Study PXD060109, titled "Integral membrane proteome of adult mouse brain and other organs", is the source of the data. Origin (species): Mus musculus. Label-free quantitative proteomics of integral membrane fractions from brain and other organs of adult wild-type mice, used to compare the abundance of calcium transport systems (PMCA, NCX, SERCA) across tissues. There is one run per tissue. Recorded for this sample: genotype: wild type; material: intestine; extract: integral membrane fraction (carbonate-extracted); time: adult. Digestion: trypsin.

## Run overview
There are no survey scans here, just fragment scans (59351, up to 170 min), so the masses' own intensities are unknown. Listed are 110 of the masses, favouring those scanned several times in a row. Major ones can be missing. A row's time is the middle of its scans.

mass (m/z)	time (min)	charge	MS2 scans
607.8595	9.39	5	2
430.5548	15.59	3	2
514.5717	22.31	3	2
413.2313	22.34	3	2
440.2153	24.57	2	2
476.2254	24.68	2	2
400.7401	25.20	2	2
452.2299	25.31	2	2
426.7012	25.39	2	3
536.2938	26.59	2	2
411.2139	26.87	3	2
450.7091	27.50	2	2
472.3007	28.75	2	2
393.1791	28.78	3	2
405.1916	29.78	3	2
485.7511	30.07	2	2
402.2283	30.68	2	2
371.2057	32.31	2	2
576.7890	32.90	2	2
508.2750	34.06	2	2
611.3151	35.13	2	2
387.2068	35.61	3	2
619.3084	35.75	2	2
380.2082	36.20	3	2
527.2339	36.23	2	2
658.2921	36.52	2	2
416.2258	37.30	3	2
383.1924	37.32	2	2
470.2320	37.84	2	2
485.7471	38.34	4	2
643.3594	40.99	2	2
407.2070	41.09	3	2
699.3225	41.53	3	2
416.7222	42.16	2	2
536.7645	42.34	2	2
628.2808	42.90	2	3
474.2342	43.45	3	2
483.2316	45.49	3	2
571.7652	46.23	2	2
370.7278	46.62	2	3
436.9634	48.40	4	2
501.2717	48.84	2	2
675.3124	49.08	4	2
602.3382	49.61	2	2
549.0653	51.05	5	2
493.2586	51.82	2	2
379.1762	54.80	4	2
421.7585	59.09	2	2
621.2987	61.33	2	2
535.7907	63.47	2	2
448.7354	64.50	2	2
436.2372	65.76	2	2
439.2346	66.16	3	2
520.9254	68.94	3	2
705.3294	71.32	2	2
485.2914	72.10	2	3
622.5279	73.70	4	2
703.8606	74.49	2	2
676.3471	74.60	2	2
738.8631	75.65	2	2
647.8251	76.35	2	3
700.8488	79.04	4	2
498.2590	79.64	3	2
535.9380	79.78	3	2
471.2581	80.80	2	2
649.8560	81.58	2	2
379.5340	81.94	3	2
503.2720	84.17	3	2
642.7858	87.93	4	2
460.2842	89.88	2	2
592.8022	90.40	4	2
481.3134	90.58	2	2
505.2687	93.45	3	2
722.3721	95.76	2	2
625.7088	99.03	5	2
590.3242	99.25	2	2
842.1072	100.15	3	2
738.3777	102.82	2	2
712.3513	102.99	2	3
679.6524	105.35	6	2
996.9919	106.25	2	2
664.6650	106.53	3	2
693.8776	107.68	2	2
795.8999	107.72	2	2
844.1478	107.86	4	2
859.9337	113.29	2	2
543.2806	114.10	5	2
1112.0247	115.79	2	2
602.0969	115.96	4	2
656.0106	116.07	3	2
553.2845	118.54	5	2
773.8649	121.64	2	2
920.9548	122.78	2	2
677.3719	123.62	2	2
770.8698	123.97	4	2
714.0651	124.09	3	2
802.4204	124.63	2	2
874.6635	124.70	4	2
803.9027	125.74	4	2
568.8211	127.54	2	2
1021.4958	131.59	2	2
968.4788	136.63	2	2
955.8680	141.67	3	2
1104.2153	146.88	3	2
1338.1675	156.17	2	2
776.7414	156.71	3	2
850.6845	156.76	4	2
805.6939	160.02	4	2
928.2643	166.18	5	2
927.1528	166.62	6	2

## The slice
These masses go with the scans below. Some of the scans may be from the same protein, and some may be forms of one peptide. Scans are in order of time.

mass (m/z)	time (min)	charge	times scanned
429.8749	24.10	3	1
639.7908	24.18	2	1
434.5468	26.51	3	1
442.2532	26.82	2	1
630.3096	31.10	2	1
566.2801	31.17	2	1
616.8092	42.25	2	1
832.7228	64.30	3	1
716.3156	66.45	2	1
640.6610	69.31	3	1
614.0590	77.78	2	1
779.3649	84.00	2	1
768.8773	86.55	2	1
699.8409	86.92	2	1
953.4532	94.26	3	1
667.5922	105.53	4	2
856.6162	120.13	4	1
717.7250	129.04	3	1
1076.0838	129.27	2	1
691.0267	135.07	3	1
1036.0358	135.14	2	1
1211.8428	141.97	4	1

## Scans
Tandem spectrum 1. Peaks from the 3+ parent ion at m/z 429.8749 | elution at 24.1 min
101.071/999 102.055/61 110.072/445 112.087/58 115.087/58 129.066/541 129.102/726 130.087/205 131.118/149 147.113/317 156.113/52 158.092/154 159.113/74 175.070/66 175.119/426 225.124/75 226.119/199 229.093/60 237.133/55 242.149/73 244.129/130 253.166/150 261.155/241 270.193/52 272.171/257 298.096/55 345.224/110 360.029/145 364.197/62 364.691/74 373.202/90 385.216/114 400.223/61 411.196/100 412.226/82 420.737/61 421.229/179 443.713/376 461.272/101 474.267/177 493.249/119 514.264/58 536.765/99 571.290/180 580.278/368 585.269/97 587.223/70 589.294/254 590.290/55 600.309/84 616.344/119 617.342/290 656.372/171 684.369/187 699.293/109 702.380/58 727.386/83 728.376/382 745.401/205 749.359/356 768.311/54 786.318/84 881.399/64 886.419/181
First choice: GASSVHC(+57.02)QSLNK
Match probability: 99%
From: Complement component receptor 1-like protein (Cr1l, Q64735)
Interpreted peaks: 147.113 y1; 261.155 y2; 461.272 y4; 749.359 y6; 886.419 y7; 443.713 y7 2+; 493.249 y8 2+; 536.765 y9 2+; 580.278 y10 2+; 129.066 b2; 699.293 b7; 129.102 y1-H2O; 130.087 y1-NH3; 244.129 y2-NH3; 101.071 a2; 175.070 int SS; 237.133 int VH; 298.096 int HC(+57.02); 411.196 int SSVH; 110.072 Imm-H

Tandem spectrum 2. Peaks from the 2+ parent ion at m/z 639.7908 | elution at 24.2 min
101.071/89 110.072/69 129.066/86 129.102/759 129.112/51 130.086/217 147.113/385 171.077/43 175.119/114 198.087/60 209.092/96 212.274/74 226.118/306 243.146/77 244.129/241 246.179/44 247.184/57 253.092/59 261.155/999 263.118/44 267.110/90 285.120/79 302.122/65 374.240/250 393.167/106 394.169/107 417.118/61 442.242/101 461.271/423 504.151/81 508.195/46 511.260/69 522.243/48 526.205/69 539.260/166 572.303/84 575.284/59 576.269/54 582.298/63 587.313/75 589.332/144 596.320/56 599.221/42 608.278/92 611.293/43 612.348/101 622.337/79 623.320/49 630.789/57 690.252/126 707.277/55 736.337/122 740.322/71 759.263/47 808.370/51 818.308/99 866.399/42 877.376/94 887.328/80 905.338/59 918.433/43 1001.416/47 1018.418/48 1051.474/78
Against scan 1, this peptide measures about 9.04 Da lighter. The peaks in common include scan 1's b2, y1, y2 and y4. Shifted by that mass: scan 1's b7 to 690.252, y6 to 740.322, y7 to 877.376.
First choice: GASSVHC(+47.98)QSLNK
Match probability: 90%
From: Complement component receptor 1-like protein (Cr1l, Q64735)
Interpreted peaks: 147.113 y1; 261.155 y2; 374.240 y3; 461.271 y4; 589.332 y5; 740.322 y6; 877.376 y7; 129.066 b2; 539.260 b6; 690.252 b7; 818.308 b8; 905.338 b9; 1018.418 b10; 129.102 y1-H2O; 130.086 y1-NH3; 243.146 y2-H2O; 244.129 y2-NH3; 572.303 y5-NH3; 198.087 b3-H2O; 285.120 b4-H2O; 887.328 b9-H2O; 1001.416 b10-NH3; 101.071 a2; 511.260 a6; 630.789 p-H2O 2+; 417.118 int HC(+47.98)Q; 504.151 int HC(+47.98)QS; 110.072 Imm-H

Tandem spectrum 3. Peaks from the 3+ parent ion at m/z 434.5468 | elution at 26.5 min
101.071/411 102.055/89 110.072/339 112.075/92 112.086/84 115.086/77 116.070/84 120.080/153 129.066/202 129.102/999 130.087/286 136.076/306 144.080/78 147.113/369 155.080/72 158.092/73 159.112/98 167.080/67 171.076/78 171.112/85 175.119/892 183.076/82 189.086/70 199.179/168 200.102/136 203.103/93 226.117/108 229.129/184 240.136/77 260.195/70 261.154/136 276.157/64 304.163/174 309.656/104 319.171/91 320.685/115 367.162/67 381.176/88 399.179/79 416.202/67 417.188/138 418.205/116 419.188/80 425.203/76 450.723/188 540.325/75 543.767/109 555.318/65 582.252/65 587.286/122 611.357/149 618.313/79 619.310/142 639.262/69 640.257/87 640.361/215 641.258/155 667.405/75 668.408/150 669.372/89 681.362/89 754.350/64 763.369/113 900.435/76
Compared with scan 1, this peptide measures about 14.02 Da heavier. The peaks in common include scan 1's b2, y1 and y2. Moved by the same mass, divided by the ion's charge: that scan's y6 to 763.369, y7 to 900.435, y7 2+ to 450.723, y9 2+ to 543.767, y10 2+ to 587.286.
First choice: GASSVHC(+71.04)QSLNK
Match probability: 70%
Could also be: something else (prob. 30%)
From: Complement component receptor 1-like protein (Cr1l, Q64735), if the peptide is right
Interpreted peaks: 147.113 y1; 261.154 y2; 763.369 y6; 900.435 y7; 450.723 y7 2+; 543.767 y9 2+; 587.286 y10 2+; 129.066 b2; 129.102 y1-H2O; 130.087 y1-NH3; 101.071 a2; 110.072 Imm-H

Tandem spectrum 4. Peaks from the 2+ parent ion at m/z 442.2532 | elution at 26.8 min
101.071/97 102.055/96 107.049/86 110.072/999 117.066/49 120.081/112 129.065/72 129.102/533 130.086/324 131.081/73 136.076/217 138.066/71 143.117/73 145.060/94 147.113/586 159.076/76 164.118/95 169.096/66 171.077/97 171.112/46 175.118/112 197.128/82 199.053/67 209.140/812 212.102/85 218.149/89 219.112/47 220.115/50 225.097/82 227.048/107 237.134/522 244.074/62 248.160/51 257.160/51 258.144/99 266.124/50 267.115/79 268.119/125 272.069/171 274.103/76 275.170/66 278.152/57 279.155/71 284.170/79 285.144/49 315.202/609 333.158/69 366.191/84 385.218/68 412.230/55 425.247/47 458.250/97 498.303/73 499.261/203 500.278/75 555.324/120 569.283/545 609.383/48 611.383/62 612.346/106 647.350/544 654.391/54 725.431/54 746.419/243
First choice: ASAVSAIHK
Match probability: 80%
Could also be: something else (prob. 20%)
From: Vacuolar fusion protein MON1 homolog A (Mon1a, Q6PDG8), if the peptide is right
Interpreted peaks: 147.113 y1; 284.170 y2; 555.324 y5; 654.391 y6; 725.431 y7; 159.076 b2; 129.102 y1-H2O; 130.086 y1-NH3; 212.102 b3-H2O; 131.081 a2; 258.144 int SAV; 110.072 Imm-H

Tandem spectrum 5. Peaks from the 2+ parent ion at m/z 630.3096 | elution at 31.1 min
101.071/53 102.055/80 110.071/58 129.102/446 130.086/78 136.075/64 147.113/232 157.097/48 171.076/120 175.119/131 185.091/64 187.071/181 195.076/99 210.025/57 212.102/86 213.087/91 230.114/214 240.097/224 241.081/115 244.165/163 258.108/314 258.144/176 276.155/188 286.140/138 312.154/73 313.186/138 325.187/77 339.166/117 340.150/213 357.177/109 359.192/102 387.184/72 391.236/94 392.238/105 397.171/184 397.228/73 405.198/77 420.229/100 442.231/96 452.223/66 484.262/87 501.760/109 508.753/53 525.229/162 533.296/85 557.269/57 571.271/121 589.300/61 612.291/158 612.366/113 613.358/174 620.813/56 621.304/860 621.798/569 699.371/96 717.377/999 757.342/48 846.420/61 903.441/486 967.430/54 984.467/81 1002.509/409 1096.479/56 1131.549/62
First choice: QEVGEPSKEEK
Match probability: 99%
From: Translocation protein SEC62 (Sec62, Q8BU14)
Interpreted peaks: 147.113 y1; 276.155 y2; 405.198 y3; 533.296 y4; 717.377 y6; 359.192 y6 2+; 846.420 y7; 903.441 y8; 452.223 y8 2+; 1002.509 y9; 501.760 y9 2+; 1131.549 y10; 258.108 b2; 357.177 b3; 984.467 b9; 129.102 y1-H2O; 130.086 y1-NH3; 258.144 y2-H2O; 387.184 y3-H2O; 699.371 y6-H2O; 557.269 y10-H2O 2+; 240.097 b2-H2O; 241.081 b2-NH3; 339.166 b3-H2O; 340.150 b3-NH3; 397.171 b4-NH3; 525.229 b5-H2O; 967.430 b9-NH3; 1096.479 b10-NH3; 101.071 a1; 230.114 a2; 621.304 p-H2O 2+; 621.798 p-NH3 2+; 157.097 int VG; 185.091 int PS; 187.071 int GE; 286.140 int EVG; 313.186 int PSK; 442.231 int EPSK; 571.271 int PSKEE; 102.055 Imm-E

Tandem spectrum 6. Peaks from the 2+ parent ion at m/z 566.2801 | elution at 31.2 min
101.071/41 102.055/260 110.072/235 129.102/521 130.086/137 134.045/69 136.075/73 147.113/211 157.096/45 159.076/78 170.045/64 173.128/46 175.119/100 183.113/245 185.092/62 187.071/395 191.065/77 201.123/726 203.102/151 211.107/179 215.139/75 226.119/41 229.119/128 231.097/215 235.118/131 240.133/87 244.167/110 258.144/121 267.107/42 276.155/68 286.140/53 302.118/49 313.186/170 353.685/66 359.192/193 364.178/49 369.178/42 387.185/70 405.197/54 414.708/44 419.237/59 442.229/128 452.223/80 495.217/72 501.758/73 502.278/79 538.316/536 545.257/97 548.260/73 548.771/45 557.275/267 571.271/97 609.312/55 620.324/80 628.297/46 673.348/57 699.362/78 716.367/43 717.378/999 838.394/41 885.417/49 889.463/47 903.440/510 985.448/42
Against scan 5, the neutral mass is about 128.06 Da lighter. The peaks in common include scan 5's y1, y2, y3, y6, y6 2+, y8, y8 2+ and y9 2+. Shifted by that mass: scan 5's b3 to 229.119 (b2 here).
First choice: EVGEPSKEEK
Match probability: 99%
From: Translocation protein SEC62 (Sec62, Q8BU14)
Interpreted peaks: 147.113 y1; 276.155 y2; 405.197 y3; 620.324 y5; 717.378 y6; 359.192 y6 2+; 903.440 y8; 452.223 y8 2+; 501.758 y9 2+; 229.119 b2; 286.140 b3; 985.448 b9; 129.102 y1-H2O; 130.086 y1-NH3; 387.185 y3-H2O; 699.362 y6-H2O; 414.708 y7-H2O 2+; 211.107 b2-H2O; 838.394 b8-H2O; 102.055 a1; 201.123 a2; 258.144 a3; 557.275 p-H2O 2+; 157.096 int VG; 159.076 int GE-CO; 185.092 int PS; 187.071 int GE; 313.186 int PSK; 442.229 int EPSK; 571.271 int PSKEE

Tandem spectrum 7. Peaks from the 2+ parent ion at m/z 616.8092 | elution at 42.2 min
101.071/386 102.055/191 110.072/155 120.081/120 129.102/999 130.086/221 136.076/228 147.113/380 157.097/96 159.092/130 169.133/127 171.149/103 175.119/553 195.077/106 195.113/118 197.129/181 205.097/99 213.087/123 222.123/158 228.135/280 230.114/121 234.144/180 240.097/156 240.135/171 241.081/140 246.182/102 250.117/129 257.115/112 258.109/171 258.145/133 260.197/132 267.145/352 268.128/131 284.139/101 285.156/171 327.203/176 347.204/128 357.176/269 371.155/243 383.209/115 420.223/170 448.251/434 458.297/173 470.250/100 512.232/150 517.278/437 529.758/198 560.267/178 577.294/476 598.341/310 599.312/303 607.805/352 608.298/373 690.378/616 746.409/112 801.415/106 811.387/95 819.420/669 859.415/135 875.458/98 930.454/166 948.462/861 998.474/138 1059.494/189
First choice: K(+27.99)QEELETATR
Match probability: 50%
Could also be: (+27.99)-KQEELETATR (prob. 40%)
Too few site-determining ions to place the modification firmly.
From: Glycerol-3-phosphate dehydrogenase, mitochondrial (Gpd2, Q64521)
Interpreted peaks for the first candidate: 175.119 y1; 347.204 y3; 448.251 y4; 577.294 y5; 690.378 y6; 819.420 y7; 948.462 y8; 285.156 b2; 529.758 b9 2+; 560.267 y5-NH3; 801.415 y7-H2O; 930.454 y8-H2O; 1059.494 y9-NH3; 267.145 b2-H2O; 268.128 b2-NH3; 129.102 a1; 607.805 p-H2O 2+; 608.298 p-NH3 2+; 230.114 int QE-CO; 240.097 int QE-H2O; 258.109 int QE; 101.071 Imm-Q; 102.055 Imm-E

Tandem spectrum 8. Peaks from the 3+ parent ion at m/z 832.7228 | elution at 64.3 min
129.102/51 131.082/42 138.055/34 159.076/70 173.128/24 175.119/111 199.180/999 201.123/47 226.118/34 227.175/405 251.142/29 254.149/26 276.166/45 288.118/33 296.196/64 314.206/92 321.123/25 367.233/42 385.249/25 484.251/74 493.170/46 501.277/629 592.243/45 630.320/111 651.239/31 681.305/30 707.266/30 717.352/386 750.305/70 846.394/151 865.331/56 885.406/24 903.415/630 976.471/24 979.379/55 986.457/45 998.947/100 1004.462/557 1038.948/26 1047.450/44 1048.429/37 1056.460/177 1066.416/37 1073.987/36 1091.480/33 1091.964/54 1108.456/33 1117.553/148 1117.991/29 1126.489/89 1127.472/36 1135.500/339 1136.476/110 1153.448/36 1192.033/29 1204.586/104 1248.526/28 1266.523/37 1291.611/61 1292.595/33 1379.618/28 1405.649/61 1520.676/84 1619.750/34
First choice: no reliable match

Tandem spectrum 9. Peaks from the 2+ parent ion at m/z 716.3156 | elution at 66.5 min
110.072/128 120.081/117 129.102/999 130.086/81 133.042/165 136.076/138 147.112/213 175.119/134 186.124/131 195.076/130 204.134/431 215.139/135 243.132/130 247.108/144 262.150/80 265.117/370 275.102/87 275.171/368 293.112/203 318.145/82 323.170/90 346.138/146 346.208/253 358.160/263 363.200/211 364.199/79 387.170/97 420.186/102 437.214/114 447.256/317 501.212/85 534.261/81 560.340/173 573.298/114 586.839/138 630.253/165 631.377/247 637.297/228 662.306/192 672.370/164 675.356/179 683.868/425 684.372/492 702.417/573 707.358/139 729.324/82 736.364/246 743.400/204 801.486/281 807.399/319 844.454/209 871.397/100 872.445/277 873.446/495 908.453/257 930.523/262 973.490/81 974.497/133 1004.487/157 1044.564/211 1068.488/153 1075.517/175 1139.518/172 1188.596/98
First choice: EYAC(+57.02)TAVDM(+15.99)ISR
Match probability: 99%
From: Glycerol-3-phosphate dehydrogenase, mitochondrial (Gpd2, Q64521)
Interpreted peaks: 175.119 y1; 262.150 y2; 637.297 y5; 736.364 y6; 807.399 y7; 908.453 y8; 1068.488 y9; 1139.518 y10; 293.112 b2; 573.298 y5-CH4SO; 672.370 y6-CH4SO; 743.400 y7-CH4SO; 844.454 y8-CH4SO; 1004.487 y9-CH4SO; 1075.517 y10-CH4SO; 275.102 b2-H2O; 346.138 b3-H2O; 265.117 a2; 133.042 Imm-C(cam); 136.076 Imm-Y
Further peaks fit a co-eluting peptide: IEDVTPIPSDSTR/2 at m/z 715.36, with 243.132 b2; 358.160 b3; 363.200 y3; 662.306 y6; 872.445 y8; 973.490 y9

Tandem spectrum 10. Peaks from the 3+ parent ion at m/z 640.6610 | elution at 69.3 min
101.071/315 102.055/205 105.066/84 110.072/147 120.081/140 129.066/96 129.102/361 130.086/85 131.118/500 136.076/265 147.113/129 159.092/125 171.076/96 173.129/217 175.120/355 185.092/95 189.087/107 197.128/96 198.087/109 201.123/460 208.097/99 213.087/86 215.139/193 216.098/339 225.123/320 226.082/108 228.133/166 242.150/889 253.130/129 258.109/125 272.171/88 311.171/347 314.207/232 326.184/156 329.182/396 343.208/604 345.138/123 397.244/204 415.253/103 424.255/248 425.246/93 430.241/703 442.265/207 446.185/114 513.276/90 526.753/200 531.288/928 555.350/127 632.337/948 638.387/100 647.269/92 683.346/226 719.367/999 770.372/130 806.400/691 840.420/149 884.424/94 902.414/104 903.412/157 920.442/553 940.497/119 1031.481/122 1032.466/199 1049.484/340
First choice: LQSLLTSQENSSTTSPAR
Match probability: 99%
From: Complement component receptor 1-like protein (Cr1l, Q64735)
Interpreted peaks: 175.120 y1; 343.208 y3; 430.241 y4; 531.288 y5; 632.337 y6; 719.367 y7; 806.400 y8; 920.442 y9; 1049.484 y10; 242.150 b2; 329.182 b3; 442.265 b4; 555.350 b5; 326.184 y3-NH3; 513.276 y5-H2O; 903.412 y9-NH3; 1031.481 y10-H2O; 1032.466 y10-NH3; 225.123 b2-NH3; 311.171 b3-H2O; 424.255 b4-H2O; 638.387 b6-H2O; 171.076 int TS-H2O; 173.129 int SL-CO; 185.092 int SP; 189.087 int TS; 197.128 int LT-H2O; 198.087 int QS-H2O; 201.123 int SL; 215.139 int LT; 216.098 int QS; 258.109 int QE; 314.207 int SLL; 345.138 int SQE; 415.253 int SLLT; 446.185 int TSQE; 101.071 Imm-Q; 102.055 Imm-E

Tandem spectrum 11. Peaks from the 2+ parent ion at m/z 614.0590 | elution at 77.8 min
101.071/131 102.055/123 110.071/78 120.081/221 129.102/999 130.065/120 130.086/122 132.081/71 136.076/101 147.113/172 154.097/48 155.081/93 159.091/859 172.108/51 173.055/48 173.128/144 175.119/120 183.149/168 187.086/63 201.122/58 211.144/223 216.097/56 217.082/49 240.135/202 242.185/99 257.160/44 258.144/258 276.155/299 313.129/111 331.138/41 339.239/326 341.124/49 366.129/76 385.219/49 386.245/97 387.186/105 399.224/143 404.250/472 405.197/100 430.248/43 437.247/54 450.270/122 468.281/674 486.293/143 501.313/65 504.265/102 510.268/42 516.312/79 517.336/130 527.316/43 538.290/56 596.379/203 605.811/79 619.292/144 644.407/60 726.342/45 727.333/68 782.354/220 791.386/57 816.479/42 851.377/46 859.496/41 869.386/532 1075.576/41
First choice: no reliable match

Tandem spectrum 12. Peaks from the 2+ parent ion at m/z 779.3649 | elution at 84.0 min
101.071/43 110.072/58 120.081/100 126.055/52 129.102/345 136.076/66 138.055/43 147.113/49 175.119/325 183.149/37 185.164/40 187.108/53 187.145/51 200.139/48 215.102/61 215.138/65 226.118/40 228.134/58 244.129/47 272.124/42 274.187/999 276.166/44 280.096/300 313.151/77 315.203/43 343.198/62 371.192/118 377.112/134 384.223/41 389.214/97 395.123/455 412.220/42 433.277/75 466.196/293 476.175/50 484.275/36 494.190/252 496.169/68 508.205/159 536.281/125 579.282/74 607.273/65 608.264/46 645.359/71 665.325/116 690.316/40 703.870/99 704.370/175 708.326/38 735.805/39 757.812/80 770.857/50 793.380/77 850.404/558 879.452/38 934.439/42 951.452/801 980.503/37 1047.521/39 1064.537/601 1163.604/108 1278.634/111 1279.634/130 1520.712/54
First choice: C(+47.98)KDVLTGQEFDVR
Match probability: 85%
Could also be: something else (prob. 15%)
From: Glycerol-3-phosphate dehydrogenase, mitochondrial (Gpd2, Q64521)
Interpreted peaks: 175.119 y1; 274.187 y2; 389.214 y3; 536.281 y4; 665.325 y5; 793.380 y6; 850.404 y7; 951.452 y8; 1064.537 y9; 1163.604 y10; 1278.634 y11; 703.870 y12 2+; 280.096 b2; 395.123 b3; 494.190 b4; 607.273 b5; 708.326 b6; 377.112 b3-H2O; 690.316 b6-H2O; 466.196 a4; 579.282 a5; 770.857 p-NH3 2+; 187.108 int DV-CO; 187.145 int LT-CO; 215.102 int DV; 215.138 int LT; 244.129 int KD; 343.198 int KDV; 101.071 Imm-Q; 120.081 Imm-F; 1279.634 y11 13C

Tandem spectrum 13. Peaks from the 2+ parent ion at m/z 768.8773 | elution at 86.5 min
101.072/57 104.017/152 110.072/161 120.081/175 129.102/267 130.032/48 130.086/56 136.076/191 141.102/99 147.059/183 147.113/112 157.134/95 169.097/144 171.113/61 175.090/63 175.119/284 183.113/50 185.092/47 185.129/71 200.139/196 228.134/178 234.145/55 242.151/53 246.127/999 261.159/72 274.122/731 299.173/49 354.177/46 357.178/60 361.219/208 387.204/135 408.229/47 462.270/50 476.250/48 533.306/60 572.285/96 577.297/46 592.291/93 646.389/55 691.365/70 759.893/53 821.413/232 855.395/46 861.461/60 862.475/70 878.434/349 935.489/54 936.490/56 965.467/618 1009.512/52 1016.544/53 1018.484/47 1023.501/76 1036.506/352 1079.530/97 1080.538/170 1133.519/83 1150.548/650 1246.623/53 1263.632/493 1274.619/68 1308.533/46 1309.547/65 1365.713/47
First choice: C(+71.04)VINASGPFTDSVR
Match probability: 70%
Could also be: something else (prob. 30%)
From: Glycerol-3-phosphate dehydrogenase, mitochondrial (Gpd2, Q64521), if the peptide is right
Interpreted peaks: 175.119 y1; 361.219 y3; 476.250 y4; 577.297 y5; 821.413 y7; 878.434 y8; 965.467 y9; 1036.506 y10; 1150.548 y11; 1263.632 y12; 274.122 b2; 387.204 b3; 572.285 b5; 1133.519 y11-NH3; 147.059 a1; 246.127 a2; 200.139 int IN-CO; 228.134 int IN; 299.173 int INA; 120.081 Imm-F

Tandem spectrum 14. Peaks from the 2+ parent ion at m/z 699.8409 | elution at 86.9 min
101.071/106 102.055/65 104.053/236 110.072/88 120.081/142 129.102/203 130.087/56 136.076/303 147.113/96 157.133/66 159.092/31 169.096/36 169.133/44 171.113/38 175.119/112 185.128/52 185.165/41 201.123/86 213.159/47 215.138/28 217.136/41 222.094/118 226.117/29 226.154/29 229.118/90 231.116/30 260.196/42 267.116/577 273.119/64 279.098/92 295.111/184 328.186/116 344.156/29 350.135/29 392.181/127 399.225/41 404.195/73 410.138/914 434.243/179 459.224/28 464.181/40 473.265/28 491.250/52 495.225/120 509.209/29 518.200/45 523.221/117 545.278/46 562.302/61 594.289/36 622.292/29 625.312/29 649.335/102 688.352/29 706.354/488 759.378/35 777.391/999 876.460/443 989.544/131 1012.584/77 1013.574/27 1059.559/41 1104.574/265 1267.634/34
First choice: MYDLVAGSQC(+71.04)LK
Match probability: 90%
From: Glycerol-3-phosphate dehydrogenase, mitochondrial (Gpd2, Q64521)
Interpreted peaks: 147.113 y1; 260.196 y2; 434.243 y3; 562.302 y4; 649.335 y5; 706.354 y6; 777.391 y7; 876.460 y8; 989.544 y9; 1104.574 y10; 1267.634 y11; 295.111 b2; 410.138 b3; 523.221 b4; 622.292 b5; 129.102 y1-H2O; 130.087 y1-NH3; 545.278 y4-NH3; 759.378 y7-H2O; 625.312 y11-H2O 2+; 267.116 a2; 495.225 a4; 171.113 int VA; 185.165 int LV-CO; 201.123 int DL-CO; 213.159 int LV; 229.118 int DL; 273.119 int GSQ; 279.098 int YD; 328.186 int DLV; 344.156 int AGSQ; 392.181 int YDL; 399.225 int DLVA; 491.250 int YDLV; 101.071 Imm-Q; 104.053 Imm-M; 136.076 Imm-Y

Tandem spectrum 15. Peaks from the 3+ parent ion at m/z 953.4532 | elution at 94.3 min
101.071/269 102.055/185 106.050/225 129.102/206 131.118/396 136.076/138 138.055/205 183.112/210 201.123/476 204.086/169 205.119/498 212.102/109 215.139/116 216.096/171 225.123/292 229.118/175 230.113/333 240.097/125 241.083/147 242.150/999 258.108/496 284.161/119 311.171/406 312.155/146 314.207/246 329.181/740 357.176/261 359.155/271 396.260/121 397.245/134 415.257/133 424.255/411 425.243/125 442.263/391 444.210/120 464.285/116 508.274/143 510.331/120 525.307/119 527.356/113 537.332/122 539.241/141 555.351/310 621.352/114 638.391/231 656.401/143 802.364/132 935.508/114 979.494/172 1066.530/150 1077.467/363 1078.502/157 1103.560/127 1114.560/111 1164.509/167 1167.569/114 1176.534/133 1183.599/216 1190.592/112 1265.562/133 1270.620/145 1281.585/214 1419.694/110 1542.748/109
Against scan 10, this peptide measures about 938.38 Da heavier. Recurring here: scan 10's b2, b3, b4 and b5. Shifted by that mass: that scan's y3 to 1281.585 (y11 here).
First choice: LQSLLTSQENSSTTSPARNS(+79.97)LTQEVS
Match probability: 65%
Could also be: LQSLLTSQENSSTTSPARNSLT(+79.97)QEVS (prob. 10%); LQSLLTSQENSSTTS(+79.97)PARNSLTQEVS (prob. 5%); something else (prob. 20%)
Too few site-determining ions to place the modification firmly.
From: Complement component receptor 1-like protein (Cr1l, Q64735), if the peptide is right
Interpreted peaks for the first candidate: 106.050 y1; 205.119 y2; 1281.585 y11; 242.150 b2; 329.181 b3; 442.263 b4; 555.351 b5; 656.401 b6; 1114.560 b10; 444.210 y4-H2O; 225.123 b2-NH3; 311.171 b3-H2O; 312.155 b3-NH3; 424.255 b4-H2O; 425.243 b4-NH3; 537.332 b5-H2O; 638.391 b6-H2O; 1183.599 b11-H2O; 1270.620 b12-H2O; 527.356 a5; 183.112 int SL-H2O; 201.123 int SL; 212.102 int TQ-H2O; 215.139 int LT; 216.096 int QS; 229.118 int EV; 230.113 int TQ; 240.097 int QE-H2O; 258.108 int QE; 314.207 int SLL; 357.176 int QEV; 359.155 int TQE; 415.257 int SLLT; 101.071 Imm-Q; 102.055 Imm-E

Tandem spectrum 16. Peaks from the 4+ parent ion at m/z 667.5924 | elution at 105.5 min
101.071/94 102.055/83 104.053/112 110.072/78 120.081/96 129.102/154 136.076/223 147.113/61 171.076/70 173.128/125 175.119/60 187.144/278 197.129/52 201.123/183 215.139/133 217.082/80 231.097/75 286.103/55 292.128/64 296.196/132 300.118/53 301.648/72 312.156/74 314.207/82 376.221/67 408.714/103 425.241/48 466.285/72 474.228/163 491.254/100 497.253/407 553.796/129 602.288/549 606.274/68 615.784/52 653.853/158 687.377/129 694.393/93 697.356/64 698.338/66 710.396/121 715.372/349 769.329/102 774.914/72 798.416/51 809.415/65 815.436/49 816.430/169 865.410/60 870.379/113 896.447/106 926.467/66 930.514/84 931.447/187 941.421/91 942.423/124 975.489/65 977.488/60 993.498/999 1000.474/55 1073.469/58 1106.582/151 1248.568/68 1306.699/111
First choice: SRTEQLTDSTEISLLPSDIDRYK
Match probability: 99%
From: Glycerol-3-phosphate dehydrogenase, mitochondrial (Gpd2, Q64521)
Interpreted peaks: 147.113 y1; 694.393 y5; 809.415 y6; 896.447 y7; 993.498 y8; 497.253 y8 2+; 1106.582 y9; 553.796 y9 2+; 1306.699 y11; 653.853 y11 2+; 710.396 y12 2+; 774.914 y13 2+; 926.467 y16 2+; 474.228 b4; 602.288 b5; 301.648 b5 2+; 715.372 b6; 408.714 b7 2+; 931.447 b8; 1248.568 b11; 129.102 y1-H2O; 975.489 y8-H2O; 697.356 b6-H2O; 798.416 b7-H2O; 1000.474 b9-H2O; 615.784 b11-H2O 2+; 687.377 a6; 173.128 int IS-CO; 187.144 int LT-CO; 197.129 int LT-H2O; 201.123 int IS; 215.139 int LT; 217.082 int TD; 231.097 int TE; 296.196 int ISL-H2O; 300.118 int PSD; 314.207 int ISL; 101.071 Imm-Q; 102.055 Imm-E; 136.076 Imm-Y

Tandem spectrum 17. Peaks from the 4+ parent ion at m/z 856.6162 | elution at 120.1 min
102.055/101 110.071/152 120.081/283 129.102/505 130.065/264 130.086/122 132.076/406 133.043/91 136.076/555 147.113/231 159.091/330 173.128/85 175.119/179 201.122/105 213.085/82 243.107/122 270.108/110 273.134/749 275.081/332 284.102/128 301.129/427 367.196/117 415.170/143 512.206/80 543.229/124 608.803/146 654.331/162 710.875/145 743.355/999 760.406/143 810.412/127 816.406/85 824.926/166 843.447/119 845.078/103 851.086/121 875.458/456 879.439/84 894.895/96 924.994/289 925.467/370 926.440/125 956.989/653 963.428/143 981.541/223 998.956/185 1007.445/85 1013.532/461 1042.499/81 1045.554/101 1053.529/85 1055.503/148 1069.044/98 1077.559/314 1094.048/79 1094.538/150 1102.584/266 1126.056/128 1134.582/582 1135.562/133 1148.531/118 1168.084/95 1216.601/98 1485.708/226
First choice: NC(+57.02)EEDDYTTWLAHSTDPGDYKDGC(+57.02)ILGYK
Match probability: 90%
From: Sortilin (Sort1, Q6PHU5)
Interpreted peaks: 147.113 y1; 367.196 y3; 810.412 y7; 1053.529 y9; 1216.601 y10; 608.803 y10 2+; 1485.708 y13; 743.355 y13 2+; 894.895 y16 2+; 963.428 y17 2+; 998.956 y18 2+; 1055.503 y19 2+; 1148.531 y20 2+; 1007.445 y26 3+; 275.081 b2; 129.102 y1-H2O; 130.086 y1-NH3; 270.108 int DPG; 102.055 Imm-E; 110.071 Imm-H; 133.043 Imm-C(cam); 136.076 Imm-Y; 159.091 Imm-W

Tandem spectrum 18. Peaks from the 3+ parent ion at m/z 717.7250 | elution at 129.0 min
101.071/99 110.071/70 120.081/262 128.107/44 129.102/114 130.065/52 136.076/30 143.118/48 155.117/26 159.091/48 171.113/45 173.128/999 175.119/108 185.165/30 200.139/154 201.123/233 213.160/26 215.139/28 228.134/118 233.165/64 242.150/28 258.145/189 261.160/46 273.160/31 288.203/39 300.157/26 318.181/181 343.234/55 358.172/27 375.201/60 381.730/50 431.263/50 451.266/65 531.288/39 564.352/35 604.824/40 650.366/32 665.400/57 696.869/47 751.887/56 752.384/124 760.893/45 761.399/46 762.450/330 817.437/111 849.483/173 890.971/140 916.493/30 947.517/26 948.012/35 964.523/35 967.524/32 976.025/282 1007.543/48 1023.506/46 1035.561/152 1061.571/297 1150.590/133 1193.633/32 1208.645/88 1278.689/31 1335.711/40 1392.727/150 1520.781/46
First choice: TVGLFLQGGKDWSPTLYIR
Match probability: 99%
From: Glycerol-3-phosphate dehydrogenase, mitochondrial (Gpd2, Q64521)
Interpreted peaks: 175.119 y1; 288.203 y2; 451.266 y3; 564.352 y4; 665.400 y5; 762.450 y6; 381.730 y6 2+; 849.483 y7; 1035.561 y8; 1150.590 y9; 1278.689 y10; 1335.711 y11; 1392.727 y12; 696.869 y12 2+; 1520.781 y13; 760.893 y13 2+; 817.437 y14 2+; 890.971 y15 2+; 947.517 y16 2+; 976.025 y17 2+; 201.123 b2; 258.145 b3; 751.887 y13-H2O 2+; 752.384 y13-NH3 2+; 173.128 a2; 143.118 int GL-CO; 171.113 int GL; 215.139 int TL; 233.165 int LF-CO; 242.150 int LQ; 261.160 int LF; 318.181 int GLF; 358.172 int GGKD; 431.263 int GLFL; 101.071 Imm-Q; 120.081 Imm-F; 136.076 Imm-Y; 159.091 Imm-W; 761.399 y13 2+ 13C; 948.012 y16 2+ 13C
Further peaks fit a co-eluting peptide: NIFPSNLVSAAFR/2 at m/z 718.39, with 228.134 b2; 375.201 b3; 650.366 y6; 964.523 y9; 1061.571 y10; 1208.645 y11

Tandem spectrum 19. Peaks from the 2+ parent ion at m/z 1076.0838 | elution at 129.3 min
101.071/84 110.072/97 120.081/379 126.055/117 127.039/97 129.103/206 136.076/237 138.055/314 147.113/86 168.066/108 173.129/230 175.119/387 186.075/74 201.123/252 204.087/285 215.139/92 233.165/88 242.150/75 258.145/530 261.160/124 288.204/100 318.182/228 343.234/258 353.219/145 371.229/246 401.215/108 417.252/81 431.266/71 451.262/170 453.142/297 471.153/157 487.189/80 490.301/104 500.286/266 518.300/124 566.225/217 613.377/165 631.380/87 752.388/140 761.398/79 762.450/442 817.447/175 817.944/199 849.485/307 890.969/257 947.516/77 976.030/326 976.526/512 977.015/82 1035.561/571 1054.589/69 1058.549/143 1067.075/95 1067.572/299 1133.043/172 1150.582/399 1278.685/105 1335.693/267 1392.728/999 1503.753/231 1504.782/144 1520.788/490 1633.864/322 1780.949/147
Same neutral mass as scan 18, in a different charge state and at about the same time. The peaks in common include that scan's y10, y11, y12, y13, y14 2+, y15 2+, y16 2+ and y17 2+.
First choice: TVGLFLQGGKDWSPTLYIR
Match probability: 99%
From: Glycerol-3-phosphate dehydrogenase, mitochondrial (Gpd2, Q64521)
Interpreted peaks: 175.119 y1; 288.204 y2; 451.262 y3; 762.450 y6; 849.485 y7; 1035.561 y8; 1150.582 y9; 1278.685 y10; 1335.693 y11; 1392.728 y12; 1520.788 y13; 1633.864 y14; 817.447 y14 2+; 1780.949 y15; 890.969 y15 2+; 947.516 y16 2+; 976.030 y17 2+; 201.123 b2; 258.145 b3; 371.229 b4; 518.300 b5; 631.380 b6; 1503.753 y13-NH3; 752.388 y13-NH3 2+; 353.219 b4-H2O; 500.286 b5-H2O; 613.377 b6-H2O; 173.129 a2; 343.234 a4; 490.301 a5; 1067.075 p-H2O 2+; 1067.572 p-NH3 2+; 215.139 int TL; 233.165 int LF-CO; 242.150 int LQ; 261.160 int LF; 318.182 int GLF; 417.252 int VGLF; 431.266 int GLFL; 101.071 Imm-Q; 120.081 Imm-F; 136.076 Imm-Y; 817.944 y14 2+ 13C; 976.526 y17 2+ 13C

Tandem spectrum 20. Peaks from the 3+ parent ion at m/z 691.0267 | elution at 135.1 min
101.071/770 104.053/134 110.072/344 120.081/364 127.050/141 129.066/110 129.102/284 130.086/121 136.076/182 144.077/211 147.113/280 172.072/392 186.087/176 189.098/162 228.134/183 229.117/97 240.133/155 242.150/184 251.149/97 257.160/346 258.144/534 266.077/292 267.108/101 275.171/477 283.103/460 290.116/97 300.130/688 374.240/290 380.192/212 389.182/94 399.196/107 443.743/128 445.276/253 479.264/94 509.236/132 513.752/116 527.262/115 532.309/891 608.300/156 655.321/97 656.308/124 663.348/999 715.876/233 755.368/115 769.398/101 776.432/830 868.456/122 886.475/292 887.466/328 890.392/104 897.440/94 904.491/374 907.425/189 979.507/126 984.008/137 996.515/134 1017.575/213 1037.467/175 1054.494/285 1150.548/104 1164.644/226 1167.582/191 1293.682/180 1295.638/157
First choice: NGQVELHEFLQLMSAVQK
Match probability: 99%
From: Glycerol-3-phosphate dehydrogenase, mitochondrial (Gpd2, Q64521)
Interpreted peaks: 147.113 y1; 275.171 y2; 374.240 y3; 445.276 y4; 532.309 y5; 663.348 y6; 776.432 y7; 904.491 y8; 1017.575 y9; 1164.644 y10; 1293.682 y11; 715.876 y12 2+; 886.475 y15 2+; 172.072 b2; 300.130 b3; 399.196 b4; 907.425 b8; 1054.494 b9; 1167.582 b10; 1295.638 b11; 129.102 y1-H2O; 130.086 y1-NH3; 257.160 y2-H2O; 258.144 y2-NH3; 887.466 y8-NH3; 443.743 y8-H2O 2+; 283.103 b3-NH3; 890.392 b8-NH3; 1037.467 b9-NH3; 1150.548 b10-NH3; 144.077 a2; 186.087 int GQ; 228.134 int QV; 229.117 int VE; 242.150 int LQ; 251.149 int LH; 267.108 int HE; 290.116 int MSA; 380.192 int ELH; 389.182 int MSAV; 479.264 int VELH; 509.236 int ELHE; 527.262 int LHEF; 101.071 Imm-Q; 104.053 Imm-M; 110.072 Imm-H; 120.081 Imm-F

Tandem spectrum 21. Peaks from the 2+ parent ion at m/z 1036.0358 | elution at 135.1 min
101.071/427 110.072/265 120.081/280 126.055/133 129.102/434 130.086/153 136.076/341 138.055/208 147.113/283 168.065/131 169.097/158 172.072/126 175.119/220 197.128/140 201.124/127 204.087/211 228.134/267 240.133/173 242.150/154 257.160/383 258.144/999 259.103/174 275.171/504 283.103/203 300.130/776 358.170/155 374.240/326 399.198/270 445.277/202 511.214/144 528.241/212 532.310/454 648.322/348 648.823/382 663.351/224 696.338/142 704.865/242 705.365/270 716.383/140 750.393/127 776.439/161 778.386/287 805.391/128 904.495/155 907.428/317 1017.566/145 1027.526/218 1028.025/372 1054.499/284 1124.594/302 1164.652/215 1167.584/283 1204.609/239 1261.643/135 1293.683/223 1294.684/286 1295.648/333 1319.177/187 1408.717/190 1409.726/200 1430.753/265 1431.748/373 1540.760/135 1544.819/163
The same neutral mass as scan 20, at another charge and at about the same time. Shared peaks include scan 20's y4, y5, y6, y7, y8, y9, y10 and y11.
First choice: NGQVELHEFLQLMSAVQK
Match probability: 99%
From: Glycerol-3-phosphate dehydrogenase, mitochondrial (Gpd2, Q64521)
Interpreted peaks: 147.113 y1; 275.171 y2; 374.240 y3; 445.277 y4; 532.310 y5; 663.351 y6; 776.439 y7; 904.495 y8; 1017.566 y9; 1164.652 y10; 1293.683 y11; 1430.753 y12; 172.072 b2; 300.130 b3; 399.198 b4; 528.241 b5; 778.386 b7; 907.428 b8; 1054.499 b9; 1167.584 b10; 1295.648 b11; 648.322 b11 2+; 1408.717 b12; 704.865 b12 2+; 129.102 y1-H2O; 130.086 y1-NH3; 257.160 y2-H2O; 258.144 y2-NH3; 283.103 b3-NH3; 511.214 b5-NH3; 805.391 b14-NH3 2+; 750.393 a7; 1027.526 p-NH3 2+; 228.134 int QV; 242.150 int LQ; 101.071 Imm-Q; 110.072 Imm-H; 120.081 Imm-F; 648.823 b11 2+ 13C; 705.365 b12 2+ 13C; 1028.025 p-NH3 2+ 13C; 1294.684 y11 13C; 1409.726 b12 13C; 1431.748 y12 13C

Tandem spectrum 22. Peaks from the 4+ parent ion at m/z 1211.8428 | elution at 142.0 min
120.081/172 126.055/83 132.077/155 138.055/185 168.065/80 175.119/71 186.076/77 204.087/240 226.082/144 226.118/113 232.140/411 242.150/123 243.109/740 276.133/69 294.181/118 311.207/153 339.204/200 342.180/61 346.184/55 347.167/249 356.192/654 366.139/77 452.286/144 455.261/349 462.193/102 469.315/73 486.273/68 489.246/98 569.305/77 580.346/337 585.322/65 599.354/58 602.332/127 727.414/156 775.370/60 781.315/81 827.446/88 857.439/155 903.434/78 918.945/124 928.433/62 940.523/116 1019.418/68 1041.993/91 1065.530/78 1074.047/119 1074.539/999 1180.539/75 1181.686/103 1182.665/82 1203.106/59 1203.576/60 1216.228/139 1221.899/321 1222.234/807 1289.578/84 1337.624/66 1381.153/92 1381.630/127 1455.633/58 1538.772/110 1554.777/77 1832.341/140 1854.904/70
First choice: none found

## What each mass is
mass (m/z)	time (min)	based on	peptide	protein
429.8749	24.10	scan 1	GASSVHC(+57.02)QSLNK	Cr1l
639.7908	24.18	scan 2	GASSVHC(+47.98)QSLNK	Cr1l
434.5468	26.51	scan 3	GASSVHC(+71.04)QSLNK (uncertain)	Cr1l, if the peptide is right
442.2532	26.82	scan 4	ASAVSAIHK (uncertain)	Mon1a, if the peptide is right
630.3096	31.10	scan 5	QEVGEPSKEEK	Sec62
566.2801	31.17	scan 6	EVGEPSKEEK	Sec62
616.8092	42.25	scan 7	K(+27.99)QEELETATR (site uncertain)	Gpd2
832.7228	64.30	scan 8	unknown	-
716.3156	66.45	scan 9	EYAC(+57.02)TAVDM(+15.99)ISR	Gpd2
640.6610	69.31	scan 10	LQSLLTSQENSSTTSPAR	Cr1l
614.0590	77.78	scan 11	unknown	-
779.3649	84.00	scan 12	C(+47.98)KDVLTGQEFDVR	Gpd2
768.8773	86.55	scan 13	C(+71.04)VINASGPFTDSVR (uncertain)	Gpd2, if the peptide is right
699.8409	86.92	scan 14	MYDLVAGSQC(+71.04)LK	Gpd2
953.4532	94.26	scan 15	LQSLLTSQENSSTTSPARNS(+79.97)LTQEVS (uncertain)	Cr1l, if the peptide is right
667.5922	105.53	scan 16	SRTEQLTDSTEISLLPSDIDRYK	Gpd2
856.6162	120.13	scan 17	NC(+57.02)EEDDYTTWLAHSTDPGDYKDGC(+57.02)ILGYK	Sort1
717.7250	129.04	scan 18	TVGLFLQGGKDWSPTLYIR	Gpd2
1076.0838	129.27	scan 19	TVGLFLQGGKDWSPTLYIR	Gpd2
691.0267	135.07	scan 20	NGQVELHEFLQLMSAVQK	Gpd2
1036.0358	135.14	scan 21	NGQVELHEFLQLMSAVQK	Gpd2
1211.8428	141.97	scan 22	unknown	-

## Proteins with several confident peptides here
- Scans 1, 2 and 10: 2 peptides of Complement component receptor 1-like protein (Cr1l, Q64735). These scans cover residues 317-328 and 458-475 of its 483 residues. Scans 3 and 15 may belong here too.
- Scans 5 and 6: 2 peptides of Translocation protein SEC62 (Sec62, Q8BU14). These scans cover residues 12-22 of its 398 residues.
- Scans 7, 9, 12, 14, 16, 18, 19, 20 and 21: 7 peptides of Glycerol-3-phosphate dehydrogenase, mitochondrial (Gpd2, Q64521). These scans cover residues 179-190, 270-282, 464-482, 543-554, 588-597, 607-629 and 676-693 of its 727 residues. Scan 13 may belong here too.